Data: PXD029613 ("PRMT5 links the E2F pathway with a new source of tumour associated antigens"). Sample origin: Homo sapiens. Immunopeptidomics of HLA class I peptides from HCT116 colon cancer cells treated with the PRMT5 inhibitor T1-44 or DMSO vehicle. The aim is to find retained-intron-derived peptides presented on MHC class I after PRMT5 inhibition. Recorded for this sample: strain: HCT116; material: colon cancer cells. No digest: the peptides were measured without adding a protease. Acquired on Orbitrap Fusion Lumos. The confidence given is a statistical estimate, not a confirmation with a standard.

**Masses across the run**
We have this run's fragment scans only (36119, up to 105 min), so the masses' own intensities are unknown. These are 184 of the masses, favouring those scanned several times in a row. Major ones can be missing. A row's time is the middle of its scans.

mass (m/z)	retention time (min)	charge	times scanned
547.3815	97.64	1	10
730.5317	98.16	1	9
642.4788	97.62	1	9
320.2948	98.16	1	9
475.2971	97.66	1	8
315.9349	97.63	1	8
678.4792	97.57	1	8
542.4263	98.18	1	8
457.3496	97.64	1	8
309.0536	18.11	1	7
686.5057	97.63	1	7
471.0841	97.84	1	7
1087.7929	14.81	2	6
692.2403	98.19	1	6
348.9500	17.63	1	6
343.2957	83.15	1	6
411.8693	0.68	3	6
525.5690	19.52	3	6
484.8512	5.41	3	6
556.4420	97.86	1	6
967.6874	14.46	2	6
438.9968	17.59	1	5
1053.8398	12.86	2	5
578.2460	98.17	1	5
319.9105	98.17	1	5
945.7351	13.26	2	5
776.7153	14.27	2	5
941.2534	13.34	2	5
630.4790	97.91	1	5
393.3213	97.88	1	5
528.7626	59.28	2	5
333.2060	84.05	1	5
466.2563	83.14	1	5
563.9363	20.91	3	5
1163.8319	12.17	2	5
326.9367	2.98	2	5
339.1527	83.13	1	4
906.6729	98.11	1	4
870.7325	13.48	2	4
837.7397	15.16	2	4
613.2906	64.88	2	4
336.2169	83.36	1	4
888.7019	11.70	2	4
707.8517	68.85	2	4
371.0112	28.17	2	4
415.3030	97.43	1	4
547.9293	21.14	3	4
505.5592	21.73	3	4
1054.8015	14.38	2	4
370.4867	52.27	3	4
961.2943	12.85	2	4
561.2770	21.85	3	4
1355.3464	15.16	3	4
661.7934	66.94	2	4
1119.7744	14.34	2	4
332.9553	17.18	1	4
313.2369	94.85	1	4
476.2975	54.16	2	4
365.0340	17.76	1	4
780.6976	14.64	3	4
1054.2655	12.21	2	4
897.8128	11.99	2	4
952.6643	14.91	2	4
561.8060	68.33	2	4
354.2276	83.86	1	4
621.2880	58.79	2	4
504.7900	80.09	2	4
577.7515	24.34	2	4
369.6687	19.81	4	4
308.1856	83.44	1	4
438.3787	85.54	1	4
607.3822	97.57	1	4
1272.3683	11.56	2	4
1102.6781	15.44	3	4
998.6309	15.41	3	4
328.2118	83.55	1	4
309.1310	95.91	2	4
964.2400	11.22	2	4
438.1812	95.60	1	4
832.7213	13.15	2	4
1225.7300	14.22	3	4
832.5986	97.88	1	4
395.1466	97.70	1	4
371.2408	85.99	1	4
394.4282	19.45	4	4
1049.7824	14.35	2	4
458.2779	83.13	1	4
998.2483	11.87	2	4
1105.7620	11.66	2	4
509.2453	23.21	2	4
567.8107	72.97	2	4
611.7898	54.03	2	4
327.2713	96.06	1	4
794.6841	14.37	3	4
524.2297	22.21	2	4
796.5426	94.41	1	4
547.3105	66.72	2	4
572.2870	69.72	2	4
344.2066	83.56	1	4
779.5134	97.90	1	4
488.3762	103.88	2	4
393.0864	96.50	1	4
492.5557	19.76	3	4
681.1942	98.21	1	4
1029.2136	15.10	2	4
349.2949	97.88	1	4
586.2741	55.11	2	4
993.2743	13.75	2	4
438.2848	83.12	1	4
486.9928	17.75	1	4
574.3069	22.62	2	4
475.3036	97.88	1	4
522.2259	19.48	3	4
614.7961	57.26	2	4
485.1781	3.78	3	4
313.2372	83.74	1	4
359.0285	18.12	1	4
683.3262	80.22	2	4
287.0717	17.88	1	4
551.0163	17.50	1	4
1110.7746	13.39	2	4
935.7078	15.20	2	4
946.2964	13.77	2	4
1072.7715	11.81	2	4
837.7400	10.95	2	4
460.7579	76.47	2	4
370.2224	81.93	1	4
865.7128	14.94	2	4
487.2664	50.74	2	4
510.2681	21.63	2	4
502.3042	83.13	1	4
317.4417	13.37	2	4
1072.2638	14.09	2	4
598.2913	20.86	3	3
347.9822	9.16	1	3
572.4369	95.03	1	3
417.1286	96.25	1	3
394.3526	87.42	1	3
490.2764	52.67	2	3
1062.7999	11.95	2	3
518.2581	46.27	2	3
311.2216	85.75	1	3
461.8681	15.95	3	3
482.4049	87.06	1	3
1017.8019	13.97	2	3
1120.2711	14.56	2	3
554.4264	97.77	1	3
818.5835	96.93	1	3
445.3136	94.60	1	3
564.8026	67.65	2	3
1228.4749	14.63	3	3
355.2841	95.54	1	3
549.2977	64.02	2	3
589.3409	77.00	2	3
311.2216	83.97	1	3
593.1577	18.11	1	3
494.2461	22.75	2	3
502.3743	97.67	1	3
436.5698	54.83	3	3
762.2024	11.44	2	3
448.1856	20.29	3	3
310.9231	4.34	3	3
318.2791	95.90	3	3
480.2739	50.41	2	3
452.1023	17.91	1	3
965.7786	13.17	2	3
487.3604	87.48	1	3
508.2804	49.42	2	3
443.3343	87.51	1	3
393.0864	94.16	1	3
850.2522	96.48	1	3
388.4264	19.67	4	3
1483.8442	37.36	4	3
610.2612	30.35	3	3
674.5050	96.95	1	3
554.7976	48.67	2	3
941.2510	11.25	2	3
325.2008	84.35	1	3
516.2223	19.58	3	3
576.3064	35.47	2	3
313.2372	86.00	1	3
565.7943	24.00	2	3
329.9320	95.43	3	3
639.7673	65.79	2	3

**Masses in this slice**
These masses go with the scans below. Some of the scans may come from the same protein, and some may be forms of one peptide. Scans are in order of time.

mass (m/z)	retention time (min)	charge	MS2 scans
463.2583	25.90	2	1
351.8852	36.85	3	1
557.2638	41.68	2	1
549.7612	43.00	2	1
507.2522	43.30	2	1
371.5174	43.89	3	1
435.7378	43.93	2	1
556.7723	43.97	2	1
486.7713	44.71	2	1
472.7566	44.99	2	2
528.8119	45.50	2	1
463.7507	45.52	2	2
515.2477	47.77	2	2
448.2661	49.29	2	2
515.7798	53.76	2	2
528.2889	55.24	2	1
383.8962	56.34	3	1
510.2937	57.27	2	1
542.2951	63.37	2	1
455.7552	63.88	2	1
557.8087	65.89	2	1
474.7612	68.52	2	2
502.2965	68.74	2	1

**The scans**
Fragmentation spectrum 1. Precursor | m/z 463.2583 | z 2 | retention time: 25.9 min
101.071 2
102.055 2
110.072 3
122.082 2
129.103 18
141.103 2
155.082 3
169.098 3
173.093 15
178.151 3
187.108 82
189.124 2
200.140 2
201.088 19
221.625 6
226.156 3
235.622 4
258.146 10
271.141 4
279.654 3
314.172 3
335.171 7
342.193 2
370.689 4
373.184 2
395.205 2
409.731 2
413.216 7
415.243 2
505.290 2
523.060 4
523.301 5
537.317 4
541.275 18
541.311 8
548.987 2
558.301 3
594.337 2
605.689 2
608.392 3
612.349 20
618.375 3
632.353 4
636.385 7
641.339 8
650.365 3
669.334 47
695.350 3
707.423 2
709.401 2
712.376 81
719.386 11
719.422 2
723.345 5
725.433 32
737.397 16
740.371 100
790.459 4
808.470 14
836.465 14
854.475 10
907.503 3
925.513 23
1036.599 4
Assignments: 189.124 (y2 +VA), 413.216 (y4 +HS), 541.311 (y5 +K), 612.349 (y6 +A), 725.433 (y7 +I), 854.475 (y8 +E), 201.088 (b2 +AE), 314.172 (b3 +I), 650.365 (b6 +AKH), 737.397 (b7 +S), 836.465 (b8 +V), 258.146 (y3-H2O), 395.205 (y4-H2O), 523.301 (y5-H2O), 594.337 (y6-H2O), 707.423 (y7-H2O), 632.353 (b6-H2O), 719.386 (b7-H2O), 409.731 (b8-H2O 2+), 173.093 (a2), 709.401 (a7), 808.470 (a8), 925.513 (precursor), 102.055 (Imm-E), 110.072 (Imm-H)
Candidates, best first:
- AEIAKHSVA (confident)
From: Tetratricopeptide repeat protein 21B (TTC21B, Q7Z4L5)

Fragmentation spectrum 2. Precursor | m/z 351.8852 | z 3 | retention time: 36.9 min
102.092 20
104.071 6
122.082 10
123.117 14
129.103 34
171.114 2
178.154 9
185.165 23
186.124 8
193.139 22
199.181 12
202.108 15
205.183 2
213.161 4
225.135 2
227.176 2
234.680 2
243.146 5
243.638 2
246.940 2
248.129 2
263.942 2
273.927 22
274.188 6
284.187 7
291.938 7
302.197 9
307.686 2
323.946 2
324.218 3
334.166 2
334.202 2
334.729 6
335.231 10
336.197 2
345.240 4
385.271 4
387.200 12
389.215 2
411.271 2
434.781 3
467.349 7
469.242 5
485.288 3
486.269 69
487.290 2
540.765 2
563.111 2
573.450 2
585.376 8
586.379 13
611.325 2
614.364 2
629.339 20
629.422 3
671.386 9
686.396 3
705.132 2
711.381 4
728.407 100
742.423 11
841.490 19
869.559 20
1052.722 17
Assignments: 274.188 (y2 +RV), 389.215 (y3 +D), 486.269 (y4 +P), 243.638 (y4 2+), 614.364 (y5 +K), 307.686 (y5 2+), 671.386 (y6 +G), 336.197 (y6 2+), 728.407 (y7 +G), 841.490 (y8 +I), 213.161 (b2 +VL), 469.242 (y4-NH3), 711.381 (y7-NH3), 324.218 (b7-H2O 2+), 185.165 (a2), 171.114 (internal IG), 186.124 (internal GK), 199.181 (internal LI-CO), 227.176 (internal LI), 243.146 (internal GGK)
Candidates, best first:
- VLIGGKPDRV (confident)
From: Heterogeneous nuclear ribonucleoprotein K (HNRNPK, P61978)

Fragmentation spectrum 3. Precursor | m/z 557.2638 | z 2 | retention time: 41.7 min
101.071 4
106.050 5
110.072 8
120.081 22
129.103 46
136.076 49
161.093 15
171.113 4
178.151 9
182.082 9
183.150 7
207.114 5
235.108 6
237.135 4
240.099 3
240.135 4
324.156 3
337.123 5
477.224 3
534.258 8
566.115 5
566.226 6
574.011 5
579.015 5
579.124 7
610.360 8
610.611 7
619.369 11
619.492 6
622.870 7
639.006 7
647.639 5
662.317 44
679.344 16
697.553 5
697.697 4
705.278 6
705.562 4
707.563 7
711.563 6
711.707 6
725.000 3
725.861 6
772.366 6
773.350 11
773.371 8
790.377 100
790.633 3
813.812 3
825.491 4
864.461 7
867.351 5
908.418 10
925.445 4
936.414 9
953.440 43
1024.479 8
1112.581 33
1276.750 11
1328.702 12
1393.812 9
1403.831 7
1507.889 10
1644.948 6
Assignments: 161.093 (y2 +AA), 324.156 (y3 +Y), 534.258 (b4), 662.317 (b5 +Q), 790.377 (b6 +Q), 953.440 (b7 +Y), 477.224 (b7 2+), 1024.479 (b8 +A), 240.135 (b2-H2O), 772.366 (b6-H2O), 773.350 (b6-NH3), 936.414 (b7-NH3), 925.445 (a7), 207.114 (internal YA-CO), 235.108 (internal YA), 101.071 (Imm-Q), 120.081 (Imm-F), 136.076 (Imm-Y)
Candidates, best first:
- KEEFQQYAA (confident)
From: Quinone oxidoreductase (CRYZ, Q08257)

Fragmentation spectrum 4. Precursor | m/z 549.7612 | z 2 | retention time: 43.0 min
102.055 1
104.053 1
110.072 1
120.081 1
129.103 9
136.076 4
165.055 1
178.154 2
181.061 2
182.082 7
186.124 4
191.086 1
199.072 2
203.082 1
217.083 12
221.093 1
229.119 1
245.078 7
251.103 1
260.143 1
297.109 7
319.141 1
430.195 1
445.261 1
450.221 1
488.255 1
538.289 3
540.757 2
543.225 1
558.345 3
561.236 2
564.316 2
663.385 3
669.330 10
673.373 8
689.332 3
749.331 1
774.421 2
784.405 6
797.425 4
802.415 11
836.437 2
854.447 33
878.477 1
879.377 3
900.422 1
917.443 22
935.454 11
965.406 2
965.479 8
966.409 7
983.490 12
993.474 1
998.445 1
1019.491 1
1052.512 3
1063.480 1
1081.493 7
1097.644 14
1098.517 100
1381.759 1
Assignments: 182.082 (y1 +Y), 297.109 (y2 +D), 538.289 (y4 +KL), 669.330 (y5 +M), 797.425 (y6 +K), 854.447 (y7 +G), 983.490 (y8 +E), 245.078 (b2 +DE), 430.195 (b4 +GK), 561.236 (b5 +M), 689.332 (b6 +K), 802.415 (b7 +L), 917.443 (b8 +D), 836.437 (y7-H2O), 965.479 (y8-H2O), 543.225 (b5-H2O), 784.405 (b7-H2O), 900.422 (b8-NH3), 450.221 (b8-H2O 2+), 217.083 (a2), 774.421 (a7), 540.757 (precursor-H2O 2+), 1098.517 (precursor), 186.124 (internal GK), 229.119 (internal LD), 260.143 (internal KM), 445.261 (internal GKMK), 488.255 (internal MKLD), 102.055 (Imm-E), 104.053 (Imm-M), 136.076 (Imm-Y)
Candidates, best first:
- DEGKMKLDY (confident)
From: Small ribosomal subunit protein uS4 (RPS9, P46781)

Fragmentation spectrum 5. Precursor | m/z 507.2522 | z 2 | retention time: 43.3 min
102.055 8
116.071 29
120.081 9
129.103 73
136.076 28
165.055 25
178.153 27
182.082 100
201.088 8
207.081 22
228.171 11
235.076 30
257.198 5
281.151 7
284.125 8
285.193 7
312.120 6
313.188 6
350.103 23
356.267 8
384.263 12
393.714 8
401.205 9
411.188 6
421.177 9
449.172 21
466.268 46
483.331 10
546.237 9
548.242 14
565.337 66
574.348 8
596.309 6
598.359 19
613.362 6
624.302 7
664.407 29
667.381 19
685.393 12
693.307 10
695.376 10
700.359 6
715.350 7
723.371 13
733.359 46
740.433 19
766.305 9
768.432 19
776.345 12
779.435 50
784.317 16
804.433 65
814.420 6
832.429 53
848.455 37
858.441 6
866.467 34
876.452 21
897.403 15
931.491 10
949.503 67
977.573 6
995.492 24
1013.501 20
Assignments: 182.082 (y1 +Y), 281.151 (y2 +V), 466.268 (y4 +KG), 565.337 (y5 +V), 664.407 (y6 +V), 779.435 (y7 +D), 866.467 (y8 +S), 235.076 (b2 +M(+15.99)S), 350.103 (b3 +D), 449.172 (b4 +V), 548.242 (b5 +V), 733.359 (b7 +KG), 832.429 (b8 +V), 848.455 (y8-H2O), 715.350 (b7-H2O), 768.432 (b8-CH4SO), 814.420 (b8-H2O), 207.081 (a2), 421.177 (a4), 804.433 (a8), 1013.501 (precursor), 228.171 (internal VK), 285.193 (internal VKG), 384.263 (internal VVKG), 401.205 (internal SDVV), 136.076 (Imm-Y)
Candidates, best first:
- M(+15.99)SDVVKGVY (confident)
From: La-related protein 4 (LARP4, Q71RC2)

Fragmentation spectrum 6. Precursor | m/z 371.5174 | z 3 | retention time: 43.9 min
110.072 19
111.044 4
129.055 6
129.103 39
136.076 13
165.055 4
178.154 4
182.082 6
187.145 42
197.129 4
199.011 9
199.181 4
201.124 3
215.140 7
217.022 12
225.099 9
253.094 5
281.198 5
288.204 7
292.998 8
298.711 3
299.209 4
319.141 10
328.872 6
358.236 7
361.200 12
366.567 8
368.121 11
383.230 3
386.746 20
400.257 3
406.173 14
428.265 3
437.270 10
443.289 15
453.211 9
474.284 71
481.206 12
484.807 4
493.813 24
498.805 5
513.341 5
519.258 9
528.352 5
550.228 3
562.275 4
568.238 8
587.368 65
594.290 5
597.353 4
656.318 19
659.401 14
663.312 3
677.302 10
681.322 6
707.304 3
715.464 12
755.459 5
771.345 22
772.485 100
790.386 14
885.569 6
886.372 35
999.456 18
Assignments: 182.082 (y1 +Y), 319.141 (y2 +H), 406.173 (y3 +S), 519.258 (y4 +I), 656.318 (y5 +H), 771.345 (y6 +D), 886.372 (y7 +D), 999.456 (y8 +L), 594.290 (b5), 199.181 (a2), 368.121 (internal DDH), 453.211 (internal DHIS), 481.206 (internal LDDH), 110.072 (Imm-H), 136.076 (Imm-Y)
Candidates, best first:
- ILDDHISHY (confident)
From: Mesoderm-specific transcript homolog protein (MEST, Q5EB52)
Looks chimeric with: KTLGKLWRL (3+, m/z 372.24): 288.204 (y2), 400.257 (b4), 474.284 (y3), 528.352 (b5), 587.368 (y4), 715.464 (y5), 772.485 (y6), 885.569 (y7)

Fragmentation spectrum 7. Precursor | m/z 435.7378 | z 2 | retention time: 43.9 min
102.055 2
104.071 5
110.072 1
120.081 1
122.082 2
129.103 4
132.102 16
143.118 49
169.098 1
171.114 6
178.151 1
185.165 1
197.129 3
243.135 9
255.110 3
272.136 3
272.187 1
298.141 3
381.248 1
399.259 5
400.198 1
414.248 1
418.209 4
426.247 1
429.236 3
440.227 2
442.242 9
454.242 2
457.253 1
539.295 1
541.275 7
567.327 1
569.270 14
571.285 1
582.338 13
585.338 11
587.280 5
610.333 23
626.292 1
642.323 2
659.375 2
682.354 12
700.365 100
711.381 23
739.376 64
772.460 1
Assignments: 132.102 (y1 +L), 429.236 (y4 +PAE), 585.338 (y5 +R), 700.365 (y6 +D), 171.114 (b2 +GI), 442.242 (b4 +DR), 539.295 (b5 +P), 610.333 (b6 +A), 739.376 (b7 +E), 243.135 (y2-H2O), 567.327 (y5-H2O), 682.354 (y6-H2O), 143.118 (a2), 414.248 (a4), 582.338 (a6), 711.381 (a7), 169.098 (internal PA), 272.136 (internal DR), 298.141 (internal PAE), 440.227 (internal DRPA), 454.242 (internal RPAE), 102.055 (Imm-E)
Candidates, best first:
- GIDRPAEL (confident)
From: SURP and G-patch domain-containing protein 1 (SUGP1, Q8IWZ8)

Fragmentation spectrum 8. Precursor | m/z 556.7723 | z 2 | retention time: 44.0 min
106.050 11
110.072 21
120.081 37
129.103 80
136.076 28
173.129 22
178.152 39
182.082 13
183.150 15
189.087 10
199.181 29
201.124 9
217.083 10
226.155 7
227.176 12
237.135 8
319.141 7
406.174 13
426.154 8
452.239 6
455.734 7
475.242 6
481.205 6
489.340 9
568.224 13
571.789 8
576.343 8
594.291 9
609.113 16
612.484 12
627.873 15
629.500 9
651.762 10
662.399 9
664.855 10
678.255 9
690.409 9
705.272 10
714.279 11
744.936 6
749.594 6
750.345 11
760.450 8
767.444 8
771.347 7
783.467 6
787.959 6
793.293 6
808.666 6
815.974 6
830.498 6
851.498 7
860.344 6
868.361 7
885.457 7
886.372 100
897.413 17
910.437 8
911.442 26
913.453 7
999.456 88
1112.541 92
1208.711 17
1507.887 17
Same neutral mass as scan 6, in a different charge state and at about the same time. The peaks in common include that scan's b5, y1, y2, y3, y6, y7 and y8.
Assignments: 182.082 (y1 +Y), 319.141 (y2 +H), 406.174 (y3 +S), 771.347 (y6 +DHI), 886.372 (y7 +D), 999.456 (y8 +L), 227.176 (b2 +IL), 594.291 (b5 +DDH), 868.361 (y7-H2O), 913.453 (b8-H2O), 199.181 (a2), 1112.541 (precursor), 475.242 (internal HISH), 481.205 (internal LDDH), 110.072 (Imm-H), 136.076 (Imm-Y)
Candidates, best first:
- ILDDHISHY (confident)
From: Mesoderm-specific transcript homolog protein (MEST, Q5EB52)

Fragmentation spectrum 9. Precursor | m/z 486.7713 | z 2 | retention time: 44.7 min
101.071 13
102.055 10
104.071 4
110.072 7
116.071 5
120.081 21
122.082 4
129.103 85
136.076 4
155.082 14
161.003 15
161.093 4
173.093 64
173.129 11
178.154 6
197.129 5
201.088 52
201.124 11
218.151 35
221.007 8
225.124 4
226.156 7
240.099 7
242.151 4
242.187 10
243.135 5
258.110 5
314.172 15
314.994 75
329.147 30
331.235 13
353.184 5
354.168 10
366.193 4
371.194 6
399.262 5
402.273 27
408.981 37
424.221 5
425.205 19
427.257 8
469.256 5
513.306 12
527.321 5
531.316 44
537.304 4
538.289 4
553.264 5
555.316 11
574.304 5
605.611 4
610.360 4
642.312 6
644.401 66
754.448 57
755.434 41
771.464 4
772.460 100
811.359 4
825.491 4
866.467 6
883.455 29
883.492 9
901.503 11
Assignments: 218.151 (y2 +KA), 331.235 (y3 +L), 402.273 (y4 +A), 531.316 (y5 +E), 644.401 (y6 +L), 772.460 (y7 +Q), 901.503 (y8 +E), 201.088 (b2 +AE), 329.147 (b3 +Q), 642.312 (b6 +LEA), 883.492 (b8 +LK), 201.124 (y2-NH3), 513.306 (y5-H2O), 754.448 (y7-H2O), 755.434 (y7-NH3), 424.221 (b4-H2O), 425.205 (b4-NH3), 553.264 (b5-H2O), 866.467 (b8-NH3), 173.093 (a2), 225.124 (internal LE-H2O), 240.099 (internal EQ-H2O), 242.151 (internal QL), 242.187 (internal LK), 243.135 (internal LE), 258.110 (internal EQ), 314.172 (internal LEA), 353.184 (internal EQL-H2O), 371.194 (internal EQL), 427.257 (internal LEAL), 101.071 (Imm-Q), 102.055 (Imm-E)
Candidates, best first:
- AEQLEALKA (confident)
From: COP9 signalosome complex subunit 4 (COPS4, Q9BT78)

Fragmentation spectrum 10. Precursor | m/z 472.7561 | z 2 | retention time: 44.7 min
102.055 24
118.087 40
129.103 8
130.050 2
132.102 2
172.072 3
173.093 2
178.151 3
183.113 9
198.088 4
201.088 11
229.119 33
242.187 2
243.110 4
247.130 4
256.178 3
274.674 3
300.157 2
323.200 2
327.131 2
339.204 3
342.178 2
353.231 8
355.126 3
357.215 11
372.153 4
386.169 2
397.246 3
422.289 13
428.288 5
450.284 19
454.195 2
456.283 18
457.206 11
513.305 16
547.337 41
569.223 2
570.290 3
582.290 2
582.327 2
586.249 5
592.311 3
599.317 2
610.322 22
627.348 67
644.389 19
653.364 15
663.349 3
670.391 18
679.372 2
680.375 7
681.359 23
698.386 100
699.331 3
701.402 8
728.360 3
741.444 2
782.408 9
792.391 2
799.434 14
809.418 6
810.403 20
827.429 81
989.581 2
Assignments: 118.087 (y1 +V), 247.130 (y2 +E), 242.187 (b2 +KL), 357.215 (b3 +D), 456.283 (b4 +V), 513.305 (b5 +G), 627.348 (b6 +N), 698.386 (b7 +A), 827.429 (b8 +E), 229.119 (y2-H2O), 300.157 (y3-H2O), 570.290 (y6-H2O), 339.204 (b3-H2O), 610.322 (b6-NH3), 680.375 (b7-H2O), 681.359 (b7-NH3), 809.418 (b8-H2O), 810.403 (b8-NH3), 428.288 (a4), 670.391 (a7), 799.434 (a8), 172.072 (internal GN), 173.093 (internal AE-CO), 201.088 (internal AE), 243.110 (internal GNA), 342.178 (internal VGNA), 372.153 (internal GNAE), 386.169 (internal DVGN), 102.055 (Imm-E)
Candidates, best first:
- KLDVGNAEV (confident)
From: B-cell receptor-associated protein 31 (BCAP31, P51572)
Looks chimeric with: RVPPPPPIA (2+, m/z 472.29): 256.178 (b2), 353.231 (b3), 397.246 (y4), 450.284 (b4), 547.337 (b5), 644.389 (b6), 741.444 (b7)

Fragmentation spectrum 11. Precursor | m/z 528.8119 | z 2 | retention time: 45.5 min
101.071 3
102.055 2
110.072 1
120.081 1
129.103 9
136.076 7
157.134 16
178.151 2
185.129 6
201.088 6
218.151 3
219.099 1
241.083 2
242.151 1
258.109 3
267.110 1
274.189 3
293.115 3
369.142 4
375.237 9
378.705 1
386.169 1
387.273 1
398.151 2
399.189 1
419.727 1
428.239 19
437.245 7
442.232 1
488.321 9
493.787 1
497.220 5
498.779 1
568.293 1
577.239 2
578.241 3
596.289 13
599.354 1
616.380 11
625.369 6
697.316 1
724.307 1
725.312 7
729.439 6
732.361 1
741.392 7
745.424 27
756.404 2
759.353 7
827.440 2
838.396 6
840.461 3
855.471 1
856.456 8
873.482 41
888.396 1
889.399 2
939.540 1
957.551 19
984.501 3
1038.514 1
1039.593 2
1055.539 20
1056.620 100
Assignments: 274.189 (y2 +RV), 387.273 (y3 +L), 729.439 (y6 +GRE), 957.551 (y8 +LD), 939.540 (b8), 827.440 (y7-NH3), 1056.620 (precursor), 102.055 (Imm-E)
Candidates, best first:
- VLDGRELRV (fairly confident)
From: Serine/arginine-rich splicing factor 2 (SRSF2, Q01130)
Looks chimeric with: AIQEQITRV (2+, m/z 529.30): 185.129 (b2), 375.237 (y3), 442.232 (b4), 488.321 (y4), 616.380 (y5), 745.424 (y6), 873.482 (y7)

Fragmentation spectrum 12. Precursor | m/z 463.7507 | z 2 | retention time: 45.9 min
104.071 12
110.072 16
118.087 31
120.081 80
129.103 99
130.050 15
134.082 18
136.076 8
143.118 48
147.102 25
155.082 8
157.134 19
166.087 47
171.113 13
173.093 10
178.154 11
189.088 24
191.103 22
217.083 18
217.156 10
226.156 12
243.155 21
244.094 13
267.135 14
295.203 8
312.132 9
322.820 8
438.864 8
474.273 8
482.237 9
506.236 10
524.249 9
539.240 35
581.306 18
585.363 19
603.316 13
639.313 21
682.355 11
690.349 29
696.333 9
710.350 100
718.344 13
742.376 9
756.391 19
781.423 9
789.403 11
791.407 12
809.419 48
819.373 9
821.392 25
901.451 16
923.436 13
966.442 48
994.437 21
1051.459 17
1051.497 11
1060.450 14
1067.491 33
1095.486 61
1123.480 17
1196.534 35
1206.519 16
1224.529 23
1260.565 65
Assignments: 118.087 (y1 +V), 217.156 (y2 +V), 756.391 (y7), 171.113 (b2 +GL), 482.237 (b5 +SSH), 581.306 (b6 +V), 710.350 (b7 +E), 809.419 (b8 +V), 791.407 (b8-H2O), 143.118 (a2), 682.355 (a7), 781.423 (a8), 312.132 (internal SSH), 110.072 (Imm-H)
Candidates, best first:
- GLSSHVEVV (confident)
From: Msx2-interacting protein (SPEN, Q96T58)

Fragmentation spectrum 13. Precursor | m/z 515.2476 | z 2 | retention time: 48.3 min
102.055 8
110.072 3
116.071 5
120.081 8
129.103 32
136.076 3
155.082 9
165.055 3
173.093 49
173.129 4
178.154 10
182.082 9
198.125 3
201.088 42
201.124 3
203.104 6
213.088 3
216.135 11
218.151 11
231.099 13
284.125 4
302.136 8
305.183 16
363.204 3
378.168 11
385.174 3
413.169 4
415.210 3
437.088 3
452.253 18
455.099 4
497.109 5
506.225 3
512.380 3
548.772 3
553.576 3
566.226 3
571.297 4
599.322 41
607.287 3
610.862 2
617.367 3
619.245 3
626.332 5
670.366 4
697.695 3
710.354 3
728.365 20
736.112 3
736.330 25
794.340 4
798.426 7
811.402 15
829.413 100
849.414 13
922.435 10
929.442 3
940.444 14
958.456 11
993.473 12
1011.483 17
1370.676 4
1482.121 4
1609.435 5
Assignments: 218.151 (y2 +KA), 305.183 (y3 +S), 452.253 (y4 +F), 599.322 (y5 +F), 728.365 (y6 +E), 829.413 (y7 +T), 415.210 (y7 2+), 958.456 (y8 +E), 201.088 (b2 +AE), 302.136 (b3 +T), 940.444 (b8), 201.124 (y2-NH3), 710.354 (y6-H2O), 811.402 (y7-H2O), 284.125 (b3-H2O), 413.169 (b4-H2O), 794.340 (b7-H2O), 922.435 (b8-H2O), 173.093 (a2), 198.125 (internal SK-H2O), 203.104 (internal ET-CO), 213.088 (internal ET-H2O), 216.135 (internal SK), 231.099 (internal ET), 363.204 (internal FSK), 378.168 (internal TEF), 102.055 (Imm-E), 120.081 (Imm-F)
Candidates, best first:
- AETEFFSKA (confident)
From: SCL-interrupting locus protein (STIL, Q15468)

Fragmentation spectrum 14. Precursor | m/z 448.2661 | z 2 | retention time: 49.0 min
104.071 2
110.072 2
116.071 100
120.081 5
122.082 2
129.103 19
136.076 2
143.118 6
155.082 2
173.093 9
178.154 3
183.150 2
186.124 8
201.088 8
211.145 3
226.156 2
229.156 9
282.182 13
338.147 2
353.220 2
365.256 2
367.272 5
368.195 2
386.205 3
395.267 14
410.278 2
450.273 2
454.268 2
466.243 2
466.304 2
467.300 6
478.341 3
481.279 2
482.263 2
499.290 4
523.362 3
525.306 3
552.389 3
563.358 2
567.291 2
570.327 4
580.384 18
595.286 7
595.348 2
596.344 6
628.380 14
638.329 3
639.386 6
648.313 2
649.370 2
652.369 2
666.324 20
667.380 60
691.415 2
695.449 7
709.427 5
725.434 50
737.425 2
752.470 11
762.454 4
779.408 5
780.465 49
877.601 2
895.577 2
Assignments: 116.071 (y1 +P), 229.156 (y2 +L), 695.449 (y7), 201.088 (b2 +AE), 386.205 (b4 +GK), 596.344 (b6 +PL), 667.380 (b7 +A), 780.465 (b8 +L), 211.145 (y2-H2O), 282.182 (y3-H2O), 395.267 (y4-H2O), 368.195 (b4-H2O), 649.370 (b7-H2O), 762.454 (b8-H2O), 173.093 (a2), 639.386 (a7), 752.470 (a8), 186.124 (internal GK), 226.156 (internal KP), 410.278 (internal KPLA)
Candidates, best first:
- AEGKPLALP (leaning)
From: Phosphatidylinositol 3-kinase catalytic subunit type 3 (PIK3C3, Q8NEB9), if the peptide is right

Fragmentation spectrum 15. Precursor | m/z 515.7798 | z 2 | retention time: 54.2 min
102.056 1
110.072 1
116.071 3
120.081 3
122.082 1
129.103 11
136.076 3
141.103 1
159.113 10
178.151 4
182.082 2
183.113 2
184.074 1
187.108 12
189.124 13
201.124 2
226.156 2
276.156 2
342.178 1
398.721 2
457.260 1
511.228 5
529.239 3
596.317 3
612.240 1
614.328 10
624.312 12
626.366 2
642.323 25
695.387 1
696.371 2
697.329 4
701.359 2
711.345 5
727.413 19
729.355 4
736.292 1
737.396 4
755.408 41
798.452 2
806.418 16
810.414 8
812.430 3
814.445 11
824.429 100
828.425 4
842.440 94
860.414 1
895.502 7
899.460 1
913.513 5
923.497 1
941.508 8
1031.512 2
Assignments: 189.124 (y2 +VA), 276.156 (y3 +S), 529.239 (b4), 642.323 (b5 +L), 755.408 (b6 +L), 842.440 (b7 +S), 941.508 (b8 +V), 511.228 (b4-H2O), 624.312 (b5-H2O), 737.396 (b6-H2O), 824.429 (b7-H2O), 923.497 (b8-H2O), 102.056 (a1), 614.328 (a5), 727.413 (a6), 814.445 (a7), 913.513 (a8), 159.113 (internal SV-CO), 183.113 (internal LS-H2O), 187.108 (internal SV), 201.124 (internal LS)
Candidates, best first:
- EERNLLSVA (confident)
From: 14-3-3 protein gamma (YWHAG, P61981) (or a close relative)

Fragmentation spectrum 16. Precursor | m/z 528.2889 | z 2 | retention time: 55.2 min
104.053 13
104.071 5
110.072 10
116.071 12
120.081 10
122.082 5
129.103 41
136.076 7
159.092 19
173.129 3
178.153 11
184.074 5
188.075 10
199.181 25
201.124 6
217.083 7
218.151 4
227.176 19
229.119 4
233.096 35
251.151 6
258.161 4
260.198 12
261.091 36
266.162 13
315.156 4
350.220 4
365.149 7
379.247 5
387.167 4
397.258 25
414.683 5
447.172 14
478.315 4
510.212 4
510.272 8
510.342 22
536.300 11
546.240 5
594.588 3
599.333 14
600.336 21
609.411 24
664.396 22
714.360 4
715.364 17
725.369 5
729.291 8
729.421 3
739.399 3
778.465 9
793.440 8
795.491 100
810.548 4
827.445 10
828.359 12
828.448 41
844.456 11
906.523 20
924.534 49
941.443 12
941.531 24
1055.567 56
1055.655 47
Assignments: 260.198 (y2 +KL), 397.258 (y3 +H), 510.342 (y4 +I), 609.411 (y5 +V), 795.491 (y6 +W), 924.534 (y7 +E), 261.091 (b2 +ME), 447.172 (b3 +W), 546.240 (b4 +V), 379.247 (y3-H2O), 778.465 (y6-NH3), 906.523 (y7-H2O), 233.096 (a2), 251.151 (internal IH), 266.162 (internal HK), 350.220 (internal VIH), 478.315 (internal VIHK), 536.300 (internal WVIH), 104.053 (Imm-M), 110.072 (Imm-H), 159.092 (Imm-W)
Candidates, best first:
- MEWVIHKL (confident)
From: PRELI domain containing protein 3B (PRELID3B, Q9Y3B1)

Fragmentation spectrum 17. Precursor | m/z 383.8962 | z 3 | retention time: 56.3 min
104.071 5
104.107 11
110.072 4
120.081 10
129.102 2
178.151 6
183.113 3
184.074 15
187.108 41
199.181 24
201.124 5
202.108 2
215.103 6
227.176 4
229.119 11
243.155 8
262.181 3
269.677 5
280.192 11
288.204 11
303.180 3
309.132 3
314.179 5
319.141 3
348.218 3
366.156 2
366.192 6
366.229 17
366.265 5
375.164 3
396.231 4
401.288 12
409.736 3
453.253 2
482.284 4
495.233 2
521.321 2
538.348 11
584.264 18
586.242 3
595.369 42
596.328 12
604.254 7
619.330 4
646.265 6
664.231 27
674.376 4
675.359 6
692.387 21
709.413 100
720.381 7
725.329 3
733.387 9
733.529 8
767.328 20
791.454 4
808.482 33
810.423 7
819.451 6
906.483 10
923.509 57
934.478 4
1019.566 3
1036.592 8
Assignments: 288.204 (y2 +RL), 401.288 (y3 +I), 538.348 (y4 +H), 269.677 (y4 2+), 595.369 (y5 +G), 709.413 (y6 +N), 808.482 (y7 +V), 923.509 (y8 +D), 1036.592 (y9 +L), 227.176 (b2 +LL), 521.321 (y4-NH3), 692.387 (y6-NH3), 791.454 (y7-NH3), 396.231 (y7-NH3 2+), 906.483 (y8-NH3), 453.253 (y8-H2O 2+), 1019.566 (y9-NH3), 366.192 (b7-H2O 2+), 199.181 (a2), 187.108 (internal DV-CO), 201.124 (internal LD-CO), 215.103 (internal DV), 229.119 (internal LD), 309.132 (internal NGH), 110.072 (Imm-H)
Candidates, best first:
- LLDVNGHIRL (confident)
From: Serine/threonine-protein kinase MRCK gamma (CDC42BPG, Q6DT37) (or a close relative)

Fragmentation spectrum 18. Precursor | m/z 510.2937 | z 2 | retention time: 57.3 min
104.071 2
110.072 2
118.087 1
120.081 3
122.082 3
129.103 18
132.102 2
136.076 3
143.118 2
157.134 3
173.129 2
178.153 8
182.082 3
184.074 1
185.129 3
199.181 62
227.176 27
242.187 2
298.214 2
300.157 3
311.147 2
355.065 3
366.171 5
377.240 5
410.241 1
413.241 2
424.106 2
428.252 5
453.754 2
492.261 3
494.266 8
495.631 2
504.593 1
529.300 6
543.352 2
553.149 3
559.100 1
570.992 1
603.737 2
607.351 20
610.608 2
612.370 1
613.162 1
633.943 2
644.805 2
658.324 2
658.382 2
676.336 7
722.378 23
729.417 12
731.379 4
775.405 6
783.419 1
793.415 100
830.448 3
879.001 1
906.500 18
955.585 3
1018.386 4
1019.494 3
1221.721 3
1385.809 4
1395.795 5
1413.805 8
Assignments: 118.087 (y1 +V), 366.171 (y3 +TM(+15.99)), 494.266 (y4 +K), 607.351 (y5 +L), 722.378 (y6 +D), 793.415 (y7 +A), 906.500 (y8 +L), 453.754 (y8 2+), 227.176 (b2 +LL), 298.214 (b3 +A), 413.241 (b4 +D), 543.352 (y5-CH4SO), 658.382 (y6-CH4SO), 729.417 (y7-CH4SO), 775.405 (y7-H2O), 199.181 (a2), 157.134 (internal LA-CO), 185.129 (internal LA), 242.187 (internal LK), 300.157 (internal LAD), 428.252 (internal ADLK)
Candidates, best first:
- LLADLKTM(+15.99)V (confident)
From: 3',5'-cyclic-AMP phosphodiesterase 4D (PDE4D, Q08499) (or a close relative)

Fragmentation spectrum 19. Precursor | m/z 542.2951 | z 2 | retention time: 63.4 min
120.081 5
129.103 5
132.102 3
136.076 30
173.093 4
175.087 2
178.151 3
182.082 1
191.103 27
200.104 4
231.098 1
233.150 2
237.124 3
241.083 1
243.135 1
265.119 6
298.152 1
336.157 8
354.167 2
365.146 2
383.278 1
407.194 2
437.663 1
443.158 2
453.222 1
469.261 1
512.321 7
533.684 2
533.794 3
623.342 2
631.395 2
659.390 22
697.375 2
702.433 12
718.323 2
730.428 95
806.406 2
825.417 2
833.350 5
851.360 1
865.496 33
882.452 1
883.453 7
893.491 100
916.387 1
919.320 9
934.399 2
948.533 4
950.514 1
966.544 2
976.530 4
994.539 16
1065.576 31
Assignments: 191.103 (y2 +TA), 354.167 (y3 +Y), 383.278 (b3 +RLI), 512.321 (b4 +E), 659.390 (b5 +F), 730.428 (b6 +A), 893.491 (b7 +Y), 994.539 (b8 +T), 173.093 (y2-H2O), 336.157 (y3-H2O), 407.194 (y4-H2O), 976.530 (b8-H2O), 631.395 (a5), 702.433 (a6), 865.496 (a7), 966.544 (a8), 237.124 (internal YT-CO), 243.135 (internal IE), 265.119 (internal YT), 120.081 (Imm-F), 136.076 (Imm-Y)
Candidates, best first:
- RLIEFAYTA (confident)
From: Kelch-like ECH-associated protein 1 (KEAP1, Q14145)

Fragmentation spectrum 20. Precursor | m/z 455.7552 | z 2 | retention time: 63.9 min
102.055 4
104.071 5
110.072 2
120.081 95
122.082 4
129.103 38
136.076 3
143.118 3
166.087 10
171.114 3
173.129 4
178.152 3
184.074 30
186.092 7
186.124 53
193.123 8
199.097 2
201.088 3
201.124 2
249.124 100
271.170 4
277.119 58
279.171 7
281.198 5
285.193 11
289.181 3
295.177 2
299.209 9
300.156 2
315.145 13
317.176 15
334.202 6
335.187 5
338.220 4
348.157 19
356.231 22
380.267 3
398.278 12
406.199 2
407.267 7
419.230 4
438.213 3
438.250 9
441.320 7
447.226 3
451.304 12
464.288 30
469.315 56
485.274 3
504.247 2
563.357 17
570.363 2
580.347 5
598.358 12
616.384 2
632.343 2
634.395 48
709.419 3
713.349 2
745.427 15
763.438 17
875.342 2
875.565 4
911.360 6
Assignments: 166.087 (y1 +F), 279.171 (y2 +I), 407.267 (y3 +K), 464.288 (y4 +G), 563.357 (y5 +V), 634.395 (y6 +A), 763.438 (y7 +E), 277.119 (b2 +FE), 348.157 (b3 +A), 447.226 (b4 +V), 504.247 (b5 +G), 632.343 (b6 +K), 745.427 (b7 +I), 249.124 (a2), 419.230 (a4), 143.118 (internal AV-CO), 171.114 (internal AV), 186.124 (internal GK), 201.088 (internal EA), 285.193 (internal VGK), 299.209 (internal GKI), 300.156 (internal EAV), 356.231 (internal AVGK), 398.278 (internal VGKI), 102.055 (Imm-E), 120.081 (Imm-F)
Candidates, best first:
- FEAVGKIF (confident)
From: Caveolin-1 (CAV1, Q03135)

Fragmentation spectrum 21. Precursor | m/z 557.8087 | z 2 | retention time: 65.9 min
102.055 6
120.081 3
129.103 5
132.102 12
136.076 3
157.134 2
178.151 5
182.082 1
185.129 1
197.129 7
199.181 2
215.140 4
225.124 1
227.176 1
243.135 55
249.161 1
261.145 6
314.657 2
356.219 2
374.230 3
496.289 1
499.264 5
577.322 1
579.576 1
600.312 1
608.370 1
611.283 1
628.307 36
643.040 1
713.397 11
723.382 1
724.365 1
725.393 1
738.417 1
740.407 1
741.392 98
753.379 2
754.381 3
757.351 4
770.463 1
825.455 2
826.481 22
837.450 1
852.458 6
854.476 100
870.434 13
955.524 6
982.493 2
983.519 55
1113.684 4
Assignments: 132.102 (y1 +L), 261.145 (y2 +E), 374.230 (y3 +I), 628.307 (b5), 314.657 (b5 2+), 741.392 (b6 +L), 854.476 (b7 +I), 983.519 (b8 +E), 243.135 (y2-H2O), 356.219 (y3-H2O), 611.283 (b5-NH3), 723.382 (b6-H2O), 724.365 (b6-NH3), 837.450 (b7-NH3), 600.312 (a5), 713.397 (a6), 826.481 (a7), 955.524 (a8), 199.181 (internal LI-CO), 227.176 (internal LI), 102.055 (Imm-E)
Candidates, best first:
- DLENRLIEL (fairly confident)
- DLERNLIEL (doubtful)
Two adjacent residues could be the other way round.
From: Beta-2-syntrophin (SNTB2, Q13425)

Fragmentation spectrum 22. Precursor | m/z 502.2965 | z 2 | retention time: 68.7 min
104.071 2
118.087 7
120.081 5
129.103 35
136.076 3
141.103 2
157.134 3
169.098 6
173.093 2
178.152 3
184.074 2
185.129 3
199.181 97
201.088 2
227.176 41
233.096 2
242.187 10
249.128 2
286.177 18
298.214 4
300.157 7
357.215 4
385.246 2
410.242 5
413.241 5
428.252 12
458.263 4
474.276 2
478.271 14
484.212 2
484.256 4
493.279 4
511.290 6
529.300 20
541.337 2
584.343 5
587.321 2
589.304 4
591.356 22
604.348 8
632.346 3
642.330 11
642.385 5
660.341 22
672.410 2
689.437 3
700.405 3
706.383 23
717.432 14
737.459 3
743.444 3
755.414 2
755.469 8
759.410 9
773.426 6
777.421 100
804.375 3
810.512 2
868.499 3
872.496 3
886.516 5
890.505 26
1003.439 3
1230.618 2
Against scan 18, this peptide measures about 15.99 Da lighter. Recurring here: scan 18's b2, b3, b4 and y1. Moved by the same mass: that scan's y4 to 478.271, y5 to 591.356, y6 to 706.383, y7 to 777.421, y8 to 890.505.
Assignments: 118.087 (y1 +V), 249.128 (y2 +M), 478.271 (y4 +KT), 591.356 (y5 +L), 706.383 (y6 +D), 777.421 (y7 +A), 890.505 (y8 +L), 227.176 (b2 +LL), 298.214 (b3 +A), 413.241 (b4 +D), 755.469 (b7 +LKT), 886.516 (b8 +M), 759.410 (y7-H2O), 872.496 (y8-H2O), 737.459 (b7-H2O), 868.499 (b8-H2O), 199.181 (a2), 385.246 (a4), 157.134 (internal LA-CO), 185.129 (internal LA), 233.096 (internal TM), 242.187 (internal LK), 300.157 (internal LAD), 357.215 (internal DLK), 428.252 (internal ADLK), 458.263 (internal DLKT), 474.276 (internal LKTM)
Candidates, best first:
- LLADLKTMV (confident)
From: 3',5'-cyclic-AMP phosphodiesterase 4D (PDE4D, Q08499) (or a close relative)

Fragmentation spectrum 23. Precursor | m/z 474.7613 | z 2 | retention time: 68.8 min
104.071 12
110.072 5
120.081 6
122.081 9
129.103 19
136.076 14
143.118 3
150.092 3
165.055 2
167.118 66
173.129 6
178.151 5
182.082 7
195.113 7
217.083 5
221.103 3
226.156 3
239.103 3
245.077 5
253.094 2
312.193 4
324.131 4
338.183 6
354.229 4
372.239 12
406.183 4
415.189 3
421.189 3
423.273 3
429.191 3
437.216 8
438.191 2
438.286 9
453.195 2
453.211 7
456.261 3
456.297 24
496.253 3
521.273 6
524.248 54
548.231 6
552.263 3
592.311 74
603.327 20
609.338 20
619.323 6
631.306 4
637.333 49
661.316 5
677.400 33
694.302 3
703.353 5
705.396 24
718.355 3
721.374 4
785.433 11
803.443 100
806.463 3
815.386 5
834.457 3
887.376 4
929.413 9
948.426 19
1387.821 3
Assignments: none
Candidates, best first: unidentified

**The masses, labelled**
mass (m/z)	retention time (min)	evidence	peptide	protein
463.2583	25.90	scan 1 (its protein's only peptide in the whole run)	AEIAKHSVA	TTC21B (rests on one peptide)
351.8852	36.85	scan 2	VLIGGKPDRV	HNRNPK
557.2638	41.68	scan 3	KEEFQQYAA	CRYZ
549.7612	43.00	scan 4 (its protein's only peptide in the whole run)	DEGKMKLDY	RPS9 (rests on one peptide)
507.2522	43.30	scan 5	M(+15.99)SDVVKGVY	LARP4
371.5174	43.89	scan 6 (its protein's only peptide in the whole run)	ILDDHISHY	MEST (rests on one peptide)
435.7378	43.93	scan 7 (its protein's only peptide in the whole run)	GIDRPAEL	SUGP1 (rests on one peptide)
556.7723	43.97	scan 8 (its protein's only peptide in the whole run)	ILDDHISHY	MEST (rests on one peptide)
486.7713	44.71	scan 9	AEQLEALKA	COPS4
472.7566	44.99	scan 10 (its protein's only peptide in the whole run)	KLDVGNAEV	BCAP31 (rests on one peptide)
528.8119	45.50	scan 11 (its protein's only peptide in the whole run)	VLDGRELRV	SRSF2 (rests on one peptide)
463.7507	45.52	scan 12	GLSSHVEVV	SPEN
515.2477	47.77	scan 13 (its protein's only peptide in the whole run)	AETEFFSKA	STIL (rests on one peptide)
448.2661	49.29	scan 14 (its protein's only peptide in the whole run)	AEGKPLALP (uncertain)	PIK3C3, if the peptide is right (rests on one peptide)
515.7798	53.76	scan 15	EERNLLSVA	YWHAG (or a close relative)
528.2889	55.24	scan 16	MEWVIHKL	PRELID3B
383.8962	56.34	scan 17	LLDVNGHIRL	CDC42BPG (or a close relative)
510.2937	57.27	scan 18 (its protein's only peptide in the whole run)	LLADLKTM(+15.99)V	PDE4D (or a close relative) (rests on one peptide)
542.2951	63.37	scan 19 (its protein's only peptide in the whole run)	RLIEFAYTA	KEAP1 (rests on one peptide)
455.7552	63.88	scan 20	FEAVGKIF	CAV1
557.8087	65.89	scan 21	DLENRLIEL	SNTB2
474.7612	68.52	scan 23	unknown	-
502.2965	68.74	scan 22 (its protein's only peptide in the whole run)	LLADLKTMV	PDE4D (or a close relative) (rests on one peptide)